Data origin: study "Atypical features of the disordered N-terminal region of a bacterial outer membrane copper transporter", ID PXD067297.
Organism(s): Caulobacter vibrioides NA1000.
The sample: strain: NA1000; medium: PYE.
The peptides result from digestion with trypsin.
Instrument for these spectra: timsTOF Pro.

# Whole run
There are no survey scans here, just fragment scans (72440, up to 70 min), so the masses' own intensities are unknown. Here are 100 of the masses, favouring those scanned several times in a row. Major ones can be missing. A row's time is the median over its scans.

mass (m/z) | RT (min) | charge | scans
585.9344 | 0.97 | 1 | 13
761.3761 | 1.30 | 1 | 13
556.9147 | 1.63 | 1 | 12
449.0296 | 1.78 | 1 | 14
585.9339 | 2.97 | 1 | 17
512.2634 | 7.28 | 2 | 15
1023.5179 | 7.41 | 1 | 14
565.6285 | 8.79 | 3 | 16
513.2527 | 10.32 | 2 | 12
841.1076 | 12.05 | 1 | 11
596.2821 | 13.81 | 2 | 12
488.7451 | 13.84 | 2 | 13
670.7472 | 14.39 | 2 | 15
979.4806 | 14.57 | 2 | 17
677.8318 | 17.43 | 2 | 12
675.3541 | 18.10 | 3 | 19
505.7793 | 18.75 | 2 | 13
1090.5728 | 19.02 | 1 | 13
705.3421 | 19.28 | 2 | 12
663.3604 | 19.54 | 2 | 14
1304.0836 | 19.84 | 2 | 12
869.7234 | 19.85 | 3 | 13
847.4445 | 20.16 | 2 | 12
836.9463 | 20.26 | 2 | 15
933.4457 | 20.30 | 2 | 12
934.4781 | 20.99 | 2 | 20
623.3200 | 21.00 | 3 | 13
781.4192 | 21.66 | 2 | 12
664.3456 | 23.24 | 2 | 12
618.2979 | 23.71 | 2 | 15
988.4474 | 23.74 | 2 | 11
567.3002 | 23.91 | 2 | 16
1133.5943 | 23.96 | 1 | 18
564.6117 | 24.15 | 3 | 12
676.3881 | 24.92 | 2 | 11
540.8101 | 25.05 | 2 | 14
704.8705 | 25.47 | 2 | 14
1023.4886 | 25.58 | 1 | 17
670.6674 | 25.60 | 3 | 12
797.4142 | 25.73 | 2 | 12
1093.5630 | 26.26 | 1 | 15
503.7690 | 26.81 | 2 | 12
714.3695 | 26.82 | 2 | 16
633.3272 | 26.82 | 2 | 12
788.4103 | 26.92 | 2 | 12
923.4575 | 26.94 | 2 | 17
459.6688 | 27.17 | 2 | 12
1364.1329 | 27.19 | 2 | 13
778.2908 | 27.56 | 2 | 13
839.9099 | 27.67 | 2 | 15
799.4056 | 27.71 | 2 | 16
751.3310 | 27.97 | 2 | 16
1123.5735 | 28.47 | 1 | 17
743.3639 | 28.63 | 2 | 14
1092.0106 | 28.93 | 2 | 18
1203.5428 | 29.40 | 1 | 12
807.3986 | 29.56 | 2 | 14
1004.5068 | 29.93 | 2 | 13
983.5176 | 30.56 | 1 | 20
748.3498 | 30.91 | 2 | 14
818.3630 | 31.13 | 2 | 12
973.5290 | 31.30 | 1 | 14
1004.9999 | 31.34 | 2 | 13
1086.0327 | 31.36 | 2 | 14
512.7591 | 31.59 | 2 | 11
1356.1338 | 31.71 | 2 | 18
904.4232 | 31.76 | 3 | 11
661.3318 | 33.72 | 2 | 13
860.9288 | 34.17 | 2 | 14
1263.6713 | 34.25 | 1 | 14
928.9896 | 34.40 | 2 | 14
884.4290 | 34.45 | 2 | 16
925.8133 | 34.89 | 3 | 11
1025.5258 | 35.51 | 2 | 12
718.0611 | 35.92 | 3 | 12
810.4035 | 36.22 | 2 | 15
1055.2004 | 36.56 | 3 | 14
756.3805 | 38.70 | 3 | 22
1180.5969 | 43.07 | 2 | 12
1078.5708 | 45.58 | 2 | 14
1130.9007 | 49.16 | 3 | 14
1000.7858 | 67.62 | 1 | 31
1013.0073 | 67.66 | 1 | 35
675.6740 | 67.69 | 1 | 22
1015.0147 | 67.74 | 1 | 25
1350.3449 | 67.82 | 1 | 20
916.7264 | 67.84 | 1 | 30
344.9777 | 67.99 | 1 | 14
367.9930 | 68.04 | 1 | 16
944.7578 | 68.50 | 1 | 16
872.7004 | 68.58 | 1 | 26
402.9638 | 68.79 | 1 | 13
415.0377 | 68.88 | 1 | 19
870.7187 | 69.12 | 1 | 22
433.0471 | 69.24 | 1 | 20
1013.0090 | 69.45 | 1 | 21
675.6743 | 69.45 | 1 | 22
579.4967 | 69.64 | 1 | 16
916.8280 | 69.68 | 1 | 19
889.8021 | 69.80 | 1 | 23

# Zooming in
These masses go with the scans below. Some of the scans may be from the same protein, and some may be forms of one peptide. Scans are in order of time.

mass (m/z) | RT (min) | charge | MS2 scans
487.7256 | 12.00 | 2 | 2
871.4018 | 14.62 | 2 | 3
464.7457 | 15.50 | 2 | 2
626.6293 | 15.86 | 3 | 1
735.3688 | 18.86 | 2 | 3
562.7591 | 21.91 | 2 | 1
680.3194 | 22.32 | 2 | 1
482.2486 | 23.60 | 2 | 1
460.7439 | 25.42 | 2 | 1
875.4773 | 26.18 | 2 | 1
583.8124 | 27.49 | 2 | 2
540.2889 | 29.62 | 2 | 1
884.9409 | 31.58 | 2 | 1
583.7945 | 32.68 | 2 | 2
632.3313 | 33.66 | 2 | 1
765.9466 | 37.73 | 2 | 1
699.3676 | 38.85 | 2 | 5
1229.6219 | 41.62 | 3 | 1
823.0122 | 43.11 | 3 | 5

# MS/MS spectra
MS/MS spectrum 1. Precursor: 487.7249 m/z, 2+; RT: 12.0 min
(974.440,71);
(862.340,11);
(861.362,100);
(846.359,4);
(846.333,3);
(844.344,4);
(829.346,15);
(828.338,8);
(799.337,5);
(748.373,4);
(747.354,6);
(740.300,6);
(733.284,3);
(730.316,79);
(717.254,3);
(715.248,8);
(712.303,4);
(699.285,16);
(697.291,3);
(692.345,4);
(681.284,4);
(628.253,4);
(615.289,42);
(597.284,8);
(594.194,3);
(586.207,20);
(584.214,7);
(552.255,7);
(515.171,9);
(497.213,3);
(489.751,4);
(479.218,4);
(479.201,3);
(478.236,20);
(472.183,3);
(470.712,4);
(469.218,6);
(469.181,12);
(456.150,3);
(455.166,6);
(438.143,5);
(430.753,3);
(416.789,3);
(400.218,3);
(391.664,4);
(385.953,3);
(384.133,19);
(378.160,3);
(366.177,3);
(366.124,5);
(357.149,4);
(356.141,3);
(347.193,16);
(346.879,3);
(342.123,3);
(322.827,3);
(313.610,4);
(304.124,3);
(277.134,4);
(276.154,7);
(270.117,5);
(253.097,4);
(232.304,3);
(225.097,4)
Possible peptides:
1. LMDHMAEK (prob. 0.99)
From: DEAD-box ATP-dependent RNA helicase RhpA (CCNA_00878, A0A0H3C5T6)
Ions assigned: 276.15 y2; 347.19 y3; 357.15 y6-NH3++; 384.13 int. MDH; 455.17 int. DHMA; 469.18 int. HMAE; 469.22 a4; 478.24 y4; 479.20 b4-H2O; 479.22 precursor-NH3++; 497.21 b4; 515.17 int. MDHM; 597.28 y5-H2O; 615.29 y5; 628.25 b5; 681.28 b6-H2O; 699.29 b6; 712.30 y6-H2O; 730.32 y6; 828.34 b7; 844.34 y7-NH3; 861.36 y7; 974.44 precursor

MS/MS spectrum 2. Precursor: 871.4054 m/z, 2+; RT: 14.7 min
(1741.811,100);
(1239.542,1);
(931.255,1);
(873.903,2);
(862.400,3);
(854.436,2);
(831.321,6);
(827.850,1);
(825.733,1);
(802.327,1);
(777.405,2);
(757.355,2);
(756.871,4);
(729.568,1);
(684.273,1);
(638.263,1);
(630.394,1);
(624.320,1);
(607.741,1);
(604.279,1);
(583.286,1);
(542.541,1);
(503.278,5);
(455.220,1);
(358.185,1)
Possible peptides:
1. NDWNETHVKDPTTGK (prob. 0.60)
2. another sequence or form (prob. 0.40)
From: TonB-dependent receptor protein (CCNA_00224, A0A0H3C698), if the peptide is right
Ions assigned: 503.28 y5; 756.87 y13++; 862.40 precursor-H2O++; 1239.54 b10; 1741.81 precursor

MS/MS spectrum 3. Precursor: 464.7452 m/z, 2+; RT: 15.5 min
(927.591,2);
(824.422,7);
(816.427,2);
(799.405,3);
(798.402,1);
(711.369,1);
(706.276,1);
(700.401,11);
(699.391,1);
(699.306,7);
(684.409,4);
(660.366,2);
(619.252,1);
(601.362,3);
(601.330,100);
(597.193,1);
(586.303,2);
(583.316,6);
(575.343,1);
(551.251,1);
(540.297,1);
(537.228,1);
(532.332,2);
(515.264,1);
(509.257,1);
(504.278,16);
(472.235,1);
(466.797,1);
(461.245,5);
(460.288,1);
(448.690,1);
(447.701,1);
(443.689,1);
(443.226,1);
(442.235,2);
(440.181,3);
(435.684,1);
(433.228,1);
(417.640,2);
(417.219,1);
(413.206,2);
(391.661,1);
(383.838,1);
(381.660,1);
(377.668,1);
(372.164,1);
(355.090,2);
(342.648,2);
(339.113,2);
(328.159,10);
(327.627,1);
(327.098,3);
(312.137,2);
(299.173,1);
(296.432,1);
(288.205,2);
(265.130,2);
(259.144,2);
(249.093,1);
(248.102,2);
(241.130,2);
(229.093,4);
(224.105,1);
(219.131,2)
Possible peptides:
1. NNVPSELR (prob. 0.95)
From: DEAD-box ATP-dependent RNA helicase RhpA (CCNA_00878, A0A0H3C5T6)
Ions assigned: 229.09 b2; 288.21 y2; 328.16 b3; 413.21 int. VPSE; 504.28 y4; 583.32 y5-H2O; 601.33 y5; 700.40 y6

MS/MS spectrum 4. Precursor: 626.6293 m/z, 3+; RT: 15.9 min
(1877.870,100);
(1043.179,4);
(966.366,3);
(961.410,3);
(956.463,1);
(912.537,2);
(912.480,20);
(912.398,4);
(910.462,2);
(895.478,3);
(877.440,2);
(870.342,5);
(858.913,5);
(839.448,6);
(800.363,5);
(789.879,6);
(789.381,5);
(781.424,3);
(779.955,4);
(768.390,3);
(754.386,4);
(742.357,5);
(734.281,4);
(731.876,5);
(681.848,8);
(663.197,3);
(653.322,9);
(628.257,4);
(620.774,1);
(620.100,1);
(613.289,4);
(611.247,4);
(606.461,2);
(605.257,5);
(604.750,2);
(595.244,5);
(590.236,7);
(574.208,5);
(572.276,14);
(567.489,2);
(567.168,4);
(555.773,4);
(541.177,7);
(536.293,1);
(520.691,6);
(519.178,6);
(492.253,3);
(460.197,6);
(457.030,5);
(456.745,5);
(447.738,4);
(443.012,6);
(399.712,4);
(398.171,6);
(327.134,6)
Possible peptides:
1. YHDTSEHGLGKIYDSR (prob. 0.90)
From: Porin (CCNA_02741, A0A0H3CBE4)
Ions assigned: 572.28 y15+++; 613.29 b11++; 653.32 y5; 731.88 y13++; 742.36 b13-H2O++; 781.42 y6; 789.38 y14++; 789.88 y14++ isotope; 800.36 b14-NH3++; 870.34 b7

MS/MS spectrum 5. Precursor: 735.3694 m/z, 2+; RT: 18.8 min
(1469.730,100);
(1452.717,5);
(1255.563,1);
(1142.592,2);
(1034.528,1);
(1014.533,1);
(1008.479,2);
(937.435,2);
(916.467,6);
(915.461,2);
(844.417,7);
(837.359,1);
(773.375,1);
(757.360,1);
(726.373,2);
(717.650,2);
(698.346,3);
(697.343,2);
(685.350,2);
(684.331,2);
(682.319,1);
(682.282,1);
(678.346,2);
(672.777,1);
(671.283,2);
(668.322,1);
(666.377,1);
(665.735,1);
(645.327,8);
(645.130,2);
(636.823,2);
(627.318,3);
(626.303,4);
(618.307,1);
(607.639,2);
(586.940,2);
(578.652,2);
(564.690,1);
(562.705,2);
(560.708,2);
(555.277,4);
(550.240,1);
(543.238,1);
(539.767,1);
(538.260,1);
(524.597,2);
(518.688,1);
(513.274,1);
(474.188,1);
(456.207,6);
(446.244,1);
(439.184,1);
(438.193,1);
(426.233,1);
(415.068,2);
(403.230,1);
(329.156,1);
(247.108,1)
Possible peptides:
1. TPEQVAAQAEAAQR (prob. 0.90)
From: TonB-dependent receptor protein (CCNA_00224, A0A0H3C698)
Ions assigned: 438.19 b4-H2O; 439.18 b4-NH3; 456.21 b4; 538.26 b5-NH3; 555.28 b5; 626.30 b6; 627.32 y6-H2O; 645.33 y6; 697.34 b7; 726.37 precursor-H2O++; 773.38 y7; 844.42 y8; 915.46 y9; 1008.48 b10-NH3; 1014.53 y10; 1142.59 y11; 1469.73 precursor

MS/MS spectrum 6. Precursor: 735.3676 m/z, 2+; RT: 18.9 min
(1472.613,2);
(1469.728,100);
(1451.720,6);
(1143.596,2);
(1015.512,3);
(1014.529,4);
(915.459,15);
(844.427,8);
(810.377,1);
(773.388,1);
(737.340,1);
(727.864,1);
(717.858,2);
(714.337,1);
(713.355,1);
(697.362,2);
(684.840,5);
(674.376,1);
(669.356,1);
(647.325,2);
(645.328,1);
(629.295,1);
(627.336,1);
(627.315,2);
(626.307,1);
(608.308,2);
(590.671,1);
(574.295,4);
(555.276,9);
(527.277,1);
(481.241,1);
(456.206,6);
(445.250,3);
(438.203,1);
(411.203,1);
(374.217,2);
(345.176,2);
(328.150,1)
The same precursor as scan 5 and at about the same time. Shared peaks include that scan's b4, b5, b6, y6, y7, y8, y9 and y10.
Possible peptides:
1. TPEQVAAQAEAAQR (prob. 0.99)
From: TonB-dependent receptor protein (CCNA_00224, A0A0H3C698)
Ions assigned: 328.15 b3; 374.22 y3; 438.20 b4-H2O; 445.25 y4; 456.21 b4; 527.28 a5; 555.28 b5; 574.30 y5; 608.31 b6-H2O; 626.31 b6; 627.32 y6-H2O; 645.33 y6; 684.84 y13++; 773.39 y7; 844.43 y8; 915.46 y9; 1014.53 y10; 1469.73 precursor

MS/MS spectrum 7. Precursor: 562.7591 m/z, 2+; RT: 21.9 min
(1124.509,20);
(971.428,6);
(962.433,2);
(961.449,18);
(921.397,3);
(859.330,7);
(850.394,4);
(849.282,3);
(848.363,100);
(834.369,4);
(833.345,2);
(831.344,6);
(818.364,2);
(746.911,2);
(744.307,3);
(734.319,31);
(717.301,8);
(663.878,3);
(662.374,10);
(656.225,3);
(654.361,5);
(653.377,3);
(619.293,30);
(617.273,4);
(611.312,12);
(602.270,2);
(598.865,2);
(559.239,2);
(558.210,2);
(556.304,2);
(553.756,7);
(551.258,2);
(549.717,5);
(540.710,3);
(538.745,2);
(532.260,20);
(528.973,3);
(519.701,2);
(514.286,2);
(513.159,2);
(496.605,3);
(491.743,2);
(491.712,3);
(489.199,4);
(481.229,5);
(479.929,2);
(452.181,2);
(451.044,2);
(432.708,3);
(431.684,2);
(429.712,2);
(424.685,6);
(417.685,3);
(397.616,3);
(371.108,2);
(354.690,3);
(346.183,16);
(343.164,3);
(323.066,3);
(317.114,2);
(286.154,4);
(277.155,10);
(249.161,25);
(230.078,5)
Possible peptides:
1. YLNDSWGGGR (prob. 0.99)
From: TonB-dependent receptor protein (CCNA_00224, A0A0H3C698)
Ions assigned: 230.08 int. ND; 249.16 a2; 277.16 b2; 346.18 y4; 424.69 y8++; 481.23 y9++; 489.20 b4-NH3; 532.26 y5; 553.76 precursor-H2O++; 602.27 y6-NH3; 619.29 y6; 717.30 y7-NH3; 734.32 y7; 831.34 y8-NH3; 848.36 y8; 961.45 y9; 1124.51 precursor

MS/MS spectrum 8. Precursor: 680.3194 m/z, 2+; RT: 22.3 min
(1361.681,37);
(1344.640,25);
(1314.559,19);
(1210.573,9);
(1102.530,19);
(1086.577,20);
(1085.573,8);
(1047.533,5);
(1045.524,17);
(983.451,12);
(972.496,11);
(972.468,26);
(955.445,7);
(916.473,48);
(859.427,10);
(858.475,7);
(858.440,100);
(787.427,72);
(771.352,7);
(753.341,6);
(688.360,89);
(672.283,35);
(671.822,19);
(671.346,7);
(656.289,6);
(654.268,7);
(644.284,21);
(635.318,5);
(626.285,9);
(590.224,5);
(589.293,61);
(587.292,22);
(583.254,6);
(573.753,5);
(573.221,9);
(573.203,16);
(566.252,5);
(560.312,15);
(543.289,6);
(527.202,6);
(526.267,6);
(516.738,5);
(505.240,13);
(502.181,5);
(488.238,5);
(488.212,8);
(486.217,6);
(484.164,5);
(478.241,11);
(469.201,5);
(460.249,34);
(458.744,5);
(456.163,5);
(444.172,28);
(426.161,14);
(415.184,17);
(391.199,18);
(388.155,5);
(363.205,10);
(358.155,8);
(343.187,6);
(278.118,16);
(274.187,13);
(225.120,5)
Possible peptides:
1. ADAGEEVVEADVR (prob. 0.99)
From: PhoH-like protein (phoH, A0A0H3C556)
Ions assigned: 274.19 y2; 415.18 int. GEEV; 426.16 b5-H2O; 444.17 b5; 458.74 y8++; 460.25 y4; 573.22 b6; 587.29 y11++; 589.29 y5; 644.28 a7; 654.27 b7-H2O; 671.35 y6-NH3; 672.28 b7; 688.36 y6; 753.34 b8-H2O; 771.35 b8; 787.43 y7; 916.47 y8; 1045.52 y9; 1102.53 y10

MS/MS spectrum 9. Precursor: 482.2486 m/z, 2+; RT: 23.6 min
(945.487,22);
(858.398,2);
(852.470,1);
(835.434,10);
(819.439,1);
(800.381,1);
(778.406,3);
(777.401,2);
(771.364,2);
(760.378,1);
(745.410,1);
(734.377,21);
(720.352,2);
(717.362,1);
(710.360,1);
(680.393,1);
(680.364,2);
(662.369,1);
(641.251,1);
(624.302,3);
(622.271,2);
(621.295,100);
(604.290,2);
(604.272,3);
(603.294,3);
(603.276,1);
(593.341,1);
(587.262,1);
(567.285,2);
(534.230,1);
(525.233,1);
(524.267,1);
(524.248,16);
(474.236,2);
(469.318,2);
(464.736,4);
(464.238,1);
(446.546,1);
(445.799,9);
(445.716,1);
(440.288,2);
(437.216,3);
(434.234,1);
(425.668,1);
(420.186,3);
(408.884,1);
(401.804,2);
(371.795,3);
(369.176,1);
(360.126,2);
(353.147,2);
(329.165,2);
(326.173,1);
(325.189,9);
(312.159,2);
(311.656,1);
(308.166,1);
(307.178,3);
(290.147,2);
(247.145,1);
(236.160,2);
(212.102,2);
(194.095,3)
Possible peptides:
1. QTIPSFDR (prob. 0.99)
From: DEAD-box ATP-dependent RNA helicase RhpA (CCNA_00878, A0A0H3C5T6)
Ions assigned: 212.10 b2-H2O; 290.15 y2; 325.19 b3-H2O; 326.17 b3-NH3; 420.19 y3-NH3; 437.22 y3; 524.25 y4; 603.29 y5-H2O; 604.27 y5-NH3; 621.30 y5; 717.36 y6-NH3; 771.36 b7-H2O; 835.43 y7

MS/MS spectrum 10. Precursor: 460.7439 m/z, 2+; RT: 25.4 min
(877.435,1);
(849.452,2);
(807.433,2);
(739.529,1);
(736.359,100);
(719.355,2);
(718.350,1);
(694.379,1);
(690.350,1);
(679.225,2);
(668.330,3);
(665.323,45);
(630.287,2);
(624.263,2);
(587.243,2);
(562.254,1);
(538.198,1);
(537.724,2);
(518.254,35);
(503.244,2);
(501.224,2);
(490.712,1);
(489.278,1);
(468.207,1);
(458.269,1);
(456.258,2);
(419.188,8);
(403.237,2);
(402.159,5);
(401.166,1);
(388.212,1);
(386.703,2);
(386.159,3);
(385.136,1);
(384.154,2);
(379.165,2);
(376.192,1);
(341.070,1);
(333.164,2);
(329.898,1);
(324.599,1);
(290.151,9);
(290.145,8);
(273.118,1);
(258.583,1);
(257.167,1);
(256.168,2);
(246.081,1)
Possible peptides:
1. AIAFVEDR (prob. 0.99)
From: TonB-dependent receptor protein (CCNA_00224, A0A0H3C698)
Ions assigned: 256.17 b3; 273.12 y2-NH3; 290.15 y2; 333.16 y5++; 402.16 y3-NH3; 403.24 b4; 419.19 y3; 501.22 y4-NH3; 518.25 y4; 665.32 y5; 718.35 y6-H2O; 736.36 y6; 849.45 y7

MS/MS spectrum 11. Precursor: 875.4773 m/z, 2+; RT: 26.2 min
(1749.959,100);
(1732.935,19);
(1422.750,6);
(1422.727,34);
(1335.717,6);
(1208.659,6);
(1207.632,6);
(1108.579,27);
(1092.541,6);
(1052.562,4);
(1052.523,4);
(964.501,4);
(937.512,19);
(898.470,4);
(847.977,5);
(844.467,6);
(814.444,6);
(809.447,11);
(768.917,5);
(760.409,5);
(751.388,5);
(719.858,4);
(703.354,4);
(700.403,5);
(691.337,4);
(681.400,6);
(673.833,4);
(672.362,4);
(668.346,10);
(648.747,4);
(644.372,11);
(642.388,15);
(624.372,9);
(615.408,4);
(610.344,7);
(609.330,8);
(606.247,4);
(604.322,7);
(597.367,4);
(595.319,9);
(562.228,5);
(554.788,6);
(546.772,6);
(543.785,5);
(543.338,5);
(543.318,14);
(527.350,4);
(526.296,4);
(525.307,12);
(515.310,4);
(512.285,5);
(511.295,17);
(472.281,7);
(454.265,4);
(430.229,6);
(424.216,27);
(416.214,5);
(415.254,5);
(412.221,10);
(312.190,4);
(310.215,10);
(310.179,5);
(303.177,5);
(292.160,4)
Possible peptides:
1. LTLSGAVGNQSIK[+57.0215]NYK (prob. 0.90)
From: Porin (CCNA_02741, A0A0H3CBE4)
Ions assigned: 310.18 y2; 310.22 b3-H2O; 415.25 b4; 424.22 y3; 454.27 b5-H2O; 472.28 b5; 525.31 b6-H2O; 543.32 b6; 554.79 y9++; 595.32 y10-H2O++; 604.32 y10++; 609.33 y4; 624.37 b7-H2O; 642.39 b7; 668.35 y12++; 681.40 b8-H2O; 703.35 y13-NH3++; 809.45 y6; 937.51 y7; 1108.58 y9; 1207.63 y10; 1335.72 y12; 1422.73 y13; 1422.75 b14-H2O

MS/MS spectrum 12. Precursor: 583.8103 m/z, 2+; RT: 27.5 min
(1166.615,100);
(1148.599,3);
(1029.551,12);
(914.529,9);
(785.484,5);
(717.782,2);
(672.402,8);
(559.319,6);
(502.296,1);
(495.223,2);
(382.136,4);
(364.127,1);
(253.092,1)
Possible peptides:
1. HDEIIGVIDR (prob. 0.99)
From: TonB-dependent receptor protein (CCNA_00224, A0A0H3C698)
Ions assigned: 253.09 b2; 364.13 b3-H2O; 382.14 b3; 495.22 b4; 502.30 y4; 559.32 y5; 672.40 y6; 785.48 y7; 914.53 y8; 1029.55 y9; 1166.62 precursor

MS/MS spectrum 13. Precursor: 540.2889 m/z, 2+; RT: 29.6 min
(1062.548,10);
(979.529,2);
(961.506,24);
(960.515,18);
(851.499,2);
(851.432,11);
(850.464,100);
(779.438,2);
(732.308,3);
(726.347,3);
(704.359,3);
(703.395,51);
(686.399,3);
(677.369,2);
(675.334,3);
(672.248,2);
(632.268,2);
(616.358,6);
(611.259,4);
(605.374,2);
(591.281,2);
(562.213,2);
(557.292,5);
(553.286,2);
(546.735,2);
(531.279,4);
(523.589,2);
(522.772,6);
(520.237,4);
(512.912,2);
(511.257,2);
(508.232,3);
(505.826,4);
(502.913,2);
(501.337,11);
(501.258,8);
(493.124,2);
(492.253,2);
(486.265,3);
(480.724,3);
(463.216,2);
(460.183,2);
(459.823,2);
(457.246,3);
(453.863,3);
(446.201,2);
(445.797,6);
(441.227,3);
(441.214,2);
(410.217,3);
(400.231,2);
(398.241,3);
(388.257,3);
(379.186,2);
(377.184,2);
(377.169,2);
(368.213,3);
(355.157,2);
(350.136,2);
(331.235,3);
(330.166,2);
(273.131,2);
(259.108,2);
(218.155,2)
Possible peptides:
1. TQFSDLGLAK (prob. 0.99)
From: DEAD-box ATP-dependent RNA helicase RhpA (CCNA_00878, A0A0H3C5T6)
Ions assigned: 331.24 y3; 350.14 int. FSD; 377.18 b3; 388.26 y4; 446.20 b4-H2O; 463.22 int. FSDL; 501.34 y5; 531.28 precursor-H2O++; 562.21 b5-NH3; 616.36 y6; 703.40 y7; 732.31 b7-NH3; 850.46 y8; 960.52 y9-H2O; 961.51 y9-NH3

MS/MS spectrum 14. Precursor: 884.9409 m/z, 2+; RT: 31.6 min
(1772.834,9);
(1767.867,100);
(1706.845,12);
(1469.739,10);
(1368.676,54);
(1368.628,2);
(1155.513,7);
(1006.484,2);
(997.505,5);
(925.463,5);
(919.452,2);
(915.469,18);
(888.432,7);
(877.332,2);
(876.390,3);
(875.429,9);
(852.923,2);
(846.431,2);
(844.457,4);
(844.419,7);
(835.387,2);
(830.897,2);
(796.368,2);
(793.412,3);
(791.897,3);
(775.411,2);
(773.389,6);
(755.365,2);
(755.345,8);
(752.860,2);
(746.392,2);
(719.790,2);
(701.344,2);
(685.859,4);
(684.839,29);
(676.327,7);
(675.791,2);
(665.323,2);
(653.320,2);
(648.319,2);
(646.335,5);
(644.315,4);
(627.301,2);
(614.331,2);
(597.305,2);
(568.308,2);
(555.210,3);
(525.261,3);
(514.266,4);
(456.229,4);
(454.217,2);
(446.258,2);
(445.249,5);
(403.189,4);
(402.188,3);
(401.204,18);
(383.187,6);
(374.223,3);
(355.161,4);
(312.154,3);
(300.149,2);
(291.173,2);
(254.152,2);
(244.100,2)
Relative to scan 5, the neutral mass is about 299.14 Da heavier. The peaks in common include that scan's y7, y8 and y9. Shifted by that mass: scan 5's b4 to 755.37 (b7 here), b6 to 925.46 (b9 here).
Possible peptides:
1. ADLTPEQVAAQAEAAQR (prob. 0.99)
From: TonB-dependent receptor protein (CCNA_00224, A0A0H3C698)
Ions assigned: 355.16 int. PEQ; 383.19 b4-H2O; 401.20 b4; 445.25 y4; 627.30 b6; 676.33 y13-NH3++; 684.84 y13++; 755.37 b7; 773.39 y7; 844.42 y8; 915.47 y9; 925.46 b9; 997.51 y10-NH3; 1368.68 y13; 1469.74 y14

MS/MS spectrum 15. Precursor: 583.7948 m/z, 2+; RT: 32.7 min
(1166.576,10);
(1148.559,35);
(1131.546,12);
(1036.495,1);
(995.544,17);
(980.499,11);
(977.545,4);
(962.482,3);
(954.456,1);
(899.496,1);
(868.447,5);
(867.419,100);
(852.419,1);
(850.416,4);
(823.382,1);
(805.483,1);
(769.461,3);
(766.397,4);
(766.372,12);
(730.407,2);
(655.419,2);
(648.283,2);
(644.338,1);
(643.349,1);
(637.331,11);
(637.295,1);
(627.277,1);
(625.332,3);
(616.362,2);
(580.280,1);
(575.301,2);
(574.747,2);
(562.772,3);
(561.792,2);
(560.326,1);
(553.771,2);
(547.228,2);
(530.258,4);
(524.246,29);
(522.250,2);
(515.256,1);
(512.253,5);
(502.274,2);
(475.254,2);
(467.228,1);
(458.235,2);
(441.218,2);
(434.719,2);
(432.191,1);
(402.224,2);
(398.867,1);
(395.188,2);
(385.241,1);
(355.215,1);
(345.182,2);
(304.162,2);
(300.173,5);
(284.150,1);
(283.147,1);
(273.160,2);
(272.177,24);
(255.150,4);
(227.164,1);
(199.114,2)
Possible peptides:
1. WITEIGYER (prob. 0.99)
From: TonB-dependent receptor protein (CCNA_00224, A0A0H3C698)
Ions assigned: 272.18 a2; 300.17 b2; 304.16 y2; 467.23 y3; 512.25 b4-H2O; 524.25 y4; 530.26 b4; 625.33 b5-H2O; 637.33 y5; 643.35 b5; 766.37 y6; 867.42 y7; 962.48 y8-H2O; 980.50 y8

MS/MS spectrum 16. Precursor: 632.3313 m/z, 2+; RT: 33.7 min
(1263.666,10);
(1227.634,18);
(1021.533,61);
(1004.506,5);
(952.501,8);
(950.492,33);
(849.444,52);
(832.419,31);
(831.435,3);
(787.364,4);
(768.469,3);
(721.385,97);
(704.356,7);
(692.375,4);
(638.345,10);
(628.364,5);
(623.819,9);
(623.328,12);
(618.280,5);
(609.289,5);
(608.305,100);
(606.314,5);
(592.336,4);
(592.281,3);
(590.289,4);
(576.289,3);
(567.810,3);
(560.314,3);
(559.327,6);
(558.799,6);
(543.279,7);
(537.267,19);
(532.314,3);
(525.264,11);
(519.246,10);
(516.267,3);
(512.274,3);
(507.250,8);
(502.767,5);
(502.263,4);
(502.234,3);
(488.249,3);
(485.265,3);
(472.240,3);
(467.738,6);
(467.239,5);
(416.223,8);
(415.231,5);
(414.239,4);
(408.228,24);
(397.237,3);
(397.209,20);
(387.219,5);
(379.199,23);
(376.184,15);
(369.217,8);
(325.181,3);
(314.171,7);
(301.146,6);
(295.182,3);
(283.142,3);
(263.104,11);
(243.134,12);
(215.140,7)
Possible peptides:
1. ELATQIAENFK (prob. 0.99)
From: DEAD-box ATP-dependent RNA helicase RhpA (CCNA_00878, A0A0H3C5T6)
Ions assigned: 215.14 a2; 243.13 b2; 314.17 b3; 397.21 b4-H2O; 408.23 y3; 416.22 y7-H2O++; 467.24 y8-NH3++; 502.26 y9-H2O++; 525.26 b5-H2O; 537.27 y4; 543.28 b5; 558.80 y10-H2O++; 567.81 y10++; 590.29 y5-H2O; 608.31 y5; 623.33 precursor-H2O++; 623.82 precursor-NH3++; 638.35 b6-H2O; 704.36 y6-NH3; 721.39 y6; 831.44 y7-H2O; 832.42 y7-NH3; 849.44 y7; 950.49 y8; 1004.51 y9-NH3; 1021.53 y9; 1263.67 precursor

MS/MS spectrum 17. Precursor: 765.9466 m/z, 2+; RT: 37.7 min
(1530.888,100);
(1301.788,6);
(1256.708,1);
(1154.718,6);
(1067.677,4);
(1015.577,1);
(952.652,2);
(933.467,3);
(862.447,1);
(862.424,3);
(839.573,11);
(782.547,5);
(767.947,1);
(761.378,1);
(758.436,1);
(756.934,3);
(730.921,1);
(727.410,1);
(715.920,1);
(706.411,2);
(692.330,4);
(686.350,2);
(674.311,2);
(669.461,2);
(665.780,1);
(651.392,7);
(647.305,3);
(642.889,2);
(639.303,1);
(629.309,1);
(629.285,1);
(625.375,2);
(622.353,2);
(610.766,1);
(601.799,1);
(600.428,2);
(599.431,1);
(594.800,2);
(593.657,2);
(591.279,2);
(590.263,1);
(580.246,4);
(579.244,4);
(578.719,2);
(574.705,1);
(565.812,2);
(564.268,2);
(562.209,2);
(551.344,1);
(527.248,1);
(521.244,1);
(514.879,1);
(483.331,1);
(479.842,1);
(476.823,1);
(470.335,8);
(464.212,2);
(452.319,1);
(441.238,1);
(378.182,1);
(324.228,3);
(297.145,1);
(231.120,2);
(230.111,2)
Compared with scan 13, the neutral mass is about 451.32 Da heavier. Moved by the same mass: that scan's y3 to 782.55 (y7 here), y4 to 839.57 (y8 here), y5 to 952.65 (y9 here), y6 to 1067.68 (y10 here), y7 to 1154.72 (y11 here).
Possible peptides:
1. TQFSDLGLAKPLLK (prob. 0.99)
From: DEAD-box ATP-dependent RNA helicase RhpA (CCNA_00878, A0A0H3C5T6)
Ions assigned: 230.11 b2; 324.23 int. PLL; 452.32 y4-H2O; 464.21 b4; 470.34 y4; 476.82 y9++; 562.21 b5-NH3; 579.24 b5; 642.89 y12-NH3++; 651.39 y12++; 669.46 y6; 674.31 b6-H2O; 692.33 b6; 706.41 y13-H2O++; 756.93 precursor-H2O++; 782.55 y7; 839.57 y8; 862.42 b8; 933.47 b9; 952.65 y9; 1067.68 y10; 1154.72 y11; 1301.79 y12; 1530.89 precursor

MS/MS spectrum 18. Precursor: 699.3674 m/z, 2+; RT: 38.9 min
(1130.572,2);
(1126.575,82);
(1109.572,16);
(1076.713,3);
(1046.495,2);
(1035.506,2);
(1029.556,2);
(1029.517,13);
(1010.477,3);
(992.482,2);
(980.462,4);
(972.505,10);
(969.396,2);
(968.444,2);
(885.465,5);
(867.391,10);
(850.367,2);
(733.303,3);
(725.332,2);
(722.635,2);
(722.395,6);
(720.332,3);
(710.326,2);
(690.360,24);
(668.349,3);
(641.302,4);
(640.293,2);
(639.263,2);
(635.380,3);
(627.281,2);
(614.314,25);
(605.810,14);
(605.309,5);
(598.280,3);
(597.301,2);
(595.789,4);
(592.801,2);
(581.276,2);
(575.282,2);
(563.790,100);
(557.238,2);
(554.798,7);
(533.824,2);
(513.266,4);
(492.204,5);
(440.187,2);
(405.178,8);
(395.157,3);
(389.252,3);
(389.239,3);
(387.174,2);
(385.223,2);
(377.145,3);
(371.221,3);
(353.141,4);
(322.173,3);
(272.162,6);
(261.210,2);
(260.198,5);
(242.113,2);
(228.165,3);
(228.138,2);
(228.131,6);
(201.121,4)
Possible peptides:
1. GLTPGSYSFVELK (prob. 0.99)
From: Porin (CCNA_02741, A0A0H3CBE4)
Ions assigned: 242.11 int. PGS; 260.20 y2; 272.16 b3; 389.24 y3; 395.16 int. GSYS; 405.18 int. PGSY; 513.27 b6; 554.80 y10-H2O++; 563.79 y10++; 605.31 y11-H2O++; 605.81 y11-NH3++; 614.31 y11++; 635.38 y5; 690.36 precursor-H2O++; 722.40 y6; 885.47 y7; 972.51 y8; 1029.52 y9; 1109.57 y10-NH3; 1126.58 y10

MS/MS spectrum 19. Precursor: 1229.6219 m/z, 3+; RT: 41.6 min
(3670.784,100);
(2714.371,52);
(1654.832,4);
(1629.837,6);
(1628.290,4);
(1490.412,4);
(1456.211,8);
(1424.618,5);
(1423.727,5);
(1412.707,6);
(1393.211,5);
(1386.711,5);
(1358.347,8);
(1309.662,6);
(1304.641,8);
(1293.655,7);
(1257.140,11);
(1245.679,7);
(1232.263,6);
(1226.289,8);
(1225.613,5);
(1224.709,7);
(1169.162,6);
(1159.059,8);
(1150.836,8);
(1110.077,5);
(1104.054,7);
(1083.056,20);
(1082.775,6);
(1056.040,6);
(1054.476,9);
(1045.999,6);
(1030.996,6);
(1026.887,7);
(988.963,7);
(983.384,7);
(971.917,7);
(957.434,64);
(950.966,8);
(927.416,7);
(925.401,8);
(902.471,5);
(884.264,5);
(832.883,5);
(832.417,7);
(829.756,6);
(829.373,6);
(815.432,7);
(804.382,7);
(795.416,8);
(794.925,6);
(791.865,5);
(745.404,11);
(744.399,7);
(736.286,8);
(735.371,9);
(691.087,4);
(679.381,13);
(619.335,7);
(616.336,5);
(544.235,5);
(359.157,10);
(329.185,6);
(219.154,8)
Possible peptides: unidentified

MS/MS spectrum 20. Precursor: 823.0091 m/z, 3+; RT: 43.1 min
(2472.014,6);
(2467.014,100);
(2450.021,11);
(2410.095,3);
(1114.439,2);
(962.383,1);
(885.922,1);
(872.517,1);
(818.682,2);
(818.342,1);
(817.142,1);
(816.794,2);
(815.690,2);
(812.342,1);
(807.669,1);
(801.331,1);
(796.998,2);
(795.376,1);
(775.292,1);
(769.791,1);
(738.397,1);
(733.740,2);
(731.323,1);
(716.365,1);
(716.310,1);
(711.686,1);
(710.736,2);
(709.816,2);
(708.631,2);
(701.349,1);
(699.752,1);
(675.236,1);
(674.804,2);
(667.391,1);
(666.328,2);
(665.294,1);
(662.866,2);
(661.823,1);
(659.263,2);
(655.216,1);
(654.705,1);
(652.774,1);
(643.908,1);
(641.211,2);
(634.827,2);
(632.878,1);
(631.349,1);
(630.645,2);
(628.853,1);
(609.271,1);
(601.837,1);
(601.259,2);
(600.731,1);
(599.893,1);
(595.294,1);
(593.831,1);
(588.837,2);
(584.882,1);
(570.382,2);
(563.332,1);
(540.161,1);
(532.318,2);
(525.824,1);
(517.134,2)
Possible peptides: unidentified

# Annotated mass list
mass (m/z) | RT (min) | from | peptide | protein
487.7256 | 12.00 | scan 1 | LMDHMAEK | DEAD-box ATP-dependent RNA helicase RhpA (A0A0H3C5T6)
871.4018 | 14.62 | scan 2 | NDWNETHVKDPTTGK (uncertain) | TonB-dependent receptor protein (A0A0H3C698), if the peptide is right
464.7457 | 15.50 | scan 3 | NNVPSELR | DEAD-box ATP-dependent RNA helicase RhpA (A0A0H3C5T6)
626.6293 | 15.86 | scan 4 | YHDTSEHGLGKIYDSR | Porin (A0A0H3CBE4)
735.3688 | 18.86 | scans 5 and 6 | TPEQVAAQAEAAQR | TonB-dependent receptor protein (A0A0H3C698)
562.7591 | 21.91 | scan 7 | YLNDSWGGGR | TonB-dependent receptor protein (A0A0H3C698)
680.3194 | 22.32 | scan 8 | ADAGEEVVEADVR | phoH
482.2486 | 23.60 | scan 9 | QTIPSFDR | DEAD-box ATP-dependent RNA helicase RhpA (A0A0H3C5T6)
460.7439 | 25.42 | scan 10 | AIAFVEDR | TonB-dependent receptor protein (A0A0H3C698)
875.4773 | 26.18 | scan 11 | LTLSGAVGNQSIK[+57.0215]NYK | Porin (A0A0H3CBE4)
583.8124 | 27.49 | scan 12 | HDEIIGVIDR | TonB-dependent receptor protein (A0A0H3C698)
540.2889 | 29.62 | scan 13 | TQFSDLGLAK | DEAD-box ATP-dependent RNA helicase RhpA (A0A0H3C5T6)
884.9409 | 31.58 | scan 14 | ADLTPEQVAAQAEAAQR | TonB-dependent receptor protein (A0A0H3C698)
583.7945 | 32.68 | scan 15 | WITEIGYER | TonB-dependent receptor protein (A0A0H3C698)
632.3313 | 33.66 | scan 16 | ELATQIAENFK | DEAD-box ATP-dependent RNA helicase RhpA (A0A0H3C5T6)
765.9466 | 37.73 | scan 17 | TQFSDLGLAKPLLK | DEAD-box ATP-dependent RNA helicase RhpA (A0A0H3C5T6)
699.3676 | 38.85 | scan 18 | GLTPGSYSFVELK | Porin (A0A0H3CBE4)
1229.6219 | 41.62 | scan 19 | no label | -
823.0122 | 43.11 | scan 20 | no label | -

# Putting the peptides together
- Scans 1, 3, 9, 13, 16 and 17: 6 peptides of DEAD-box ATP-dependent RNA helicase RhpA (CCNA_00878, A0A0H3C5T6). These scans cover residues 2-15, 86-96, 136-143, 366-373 and 405-412 of its 476 residues.
- Scans 4, 11 and 18: 3 peptides of Porin (CCNA_02741, A0A0H3CBE4). These scans cover residues 112-124, 168-183 and 206-221 of its 230 residues.
- Scans 5, 6, 7, 10, 12, 14 and 15: 6 peptides of TonB-dependent receptor protein (CCNA_00224, A0A0H3C698). These scans cover residues 23-39, 210-219, 477-485, 499-508 and 658-665 of its 681 residues. Scan 2 may belong here too.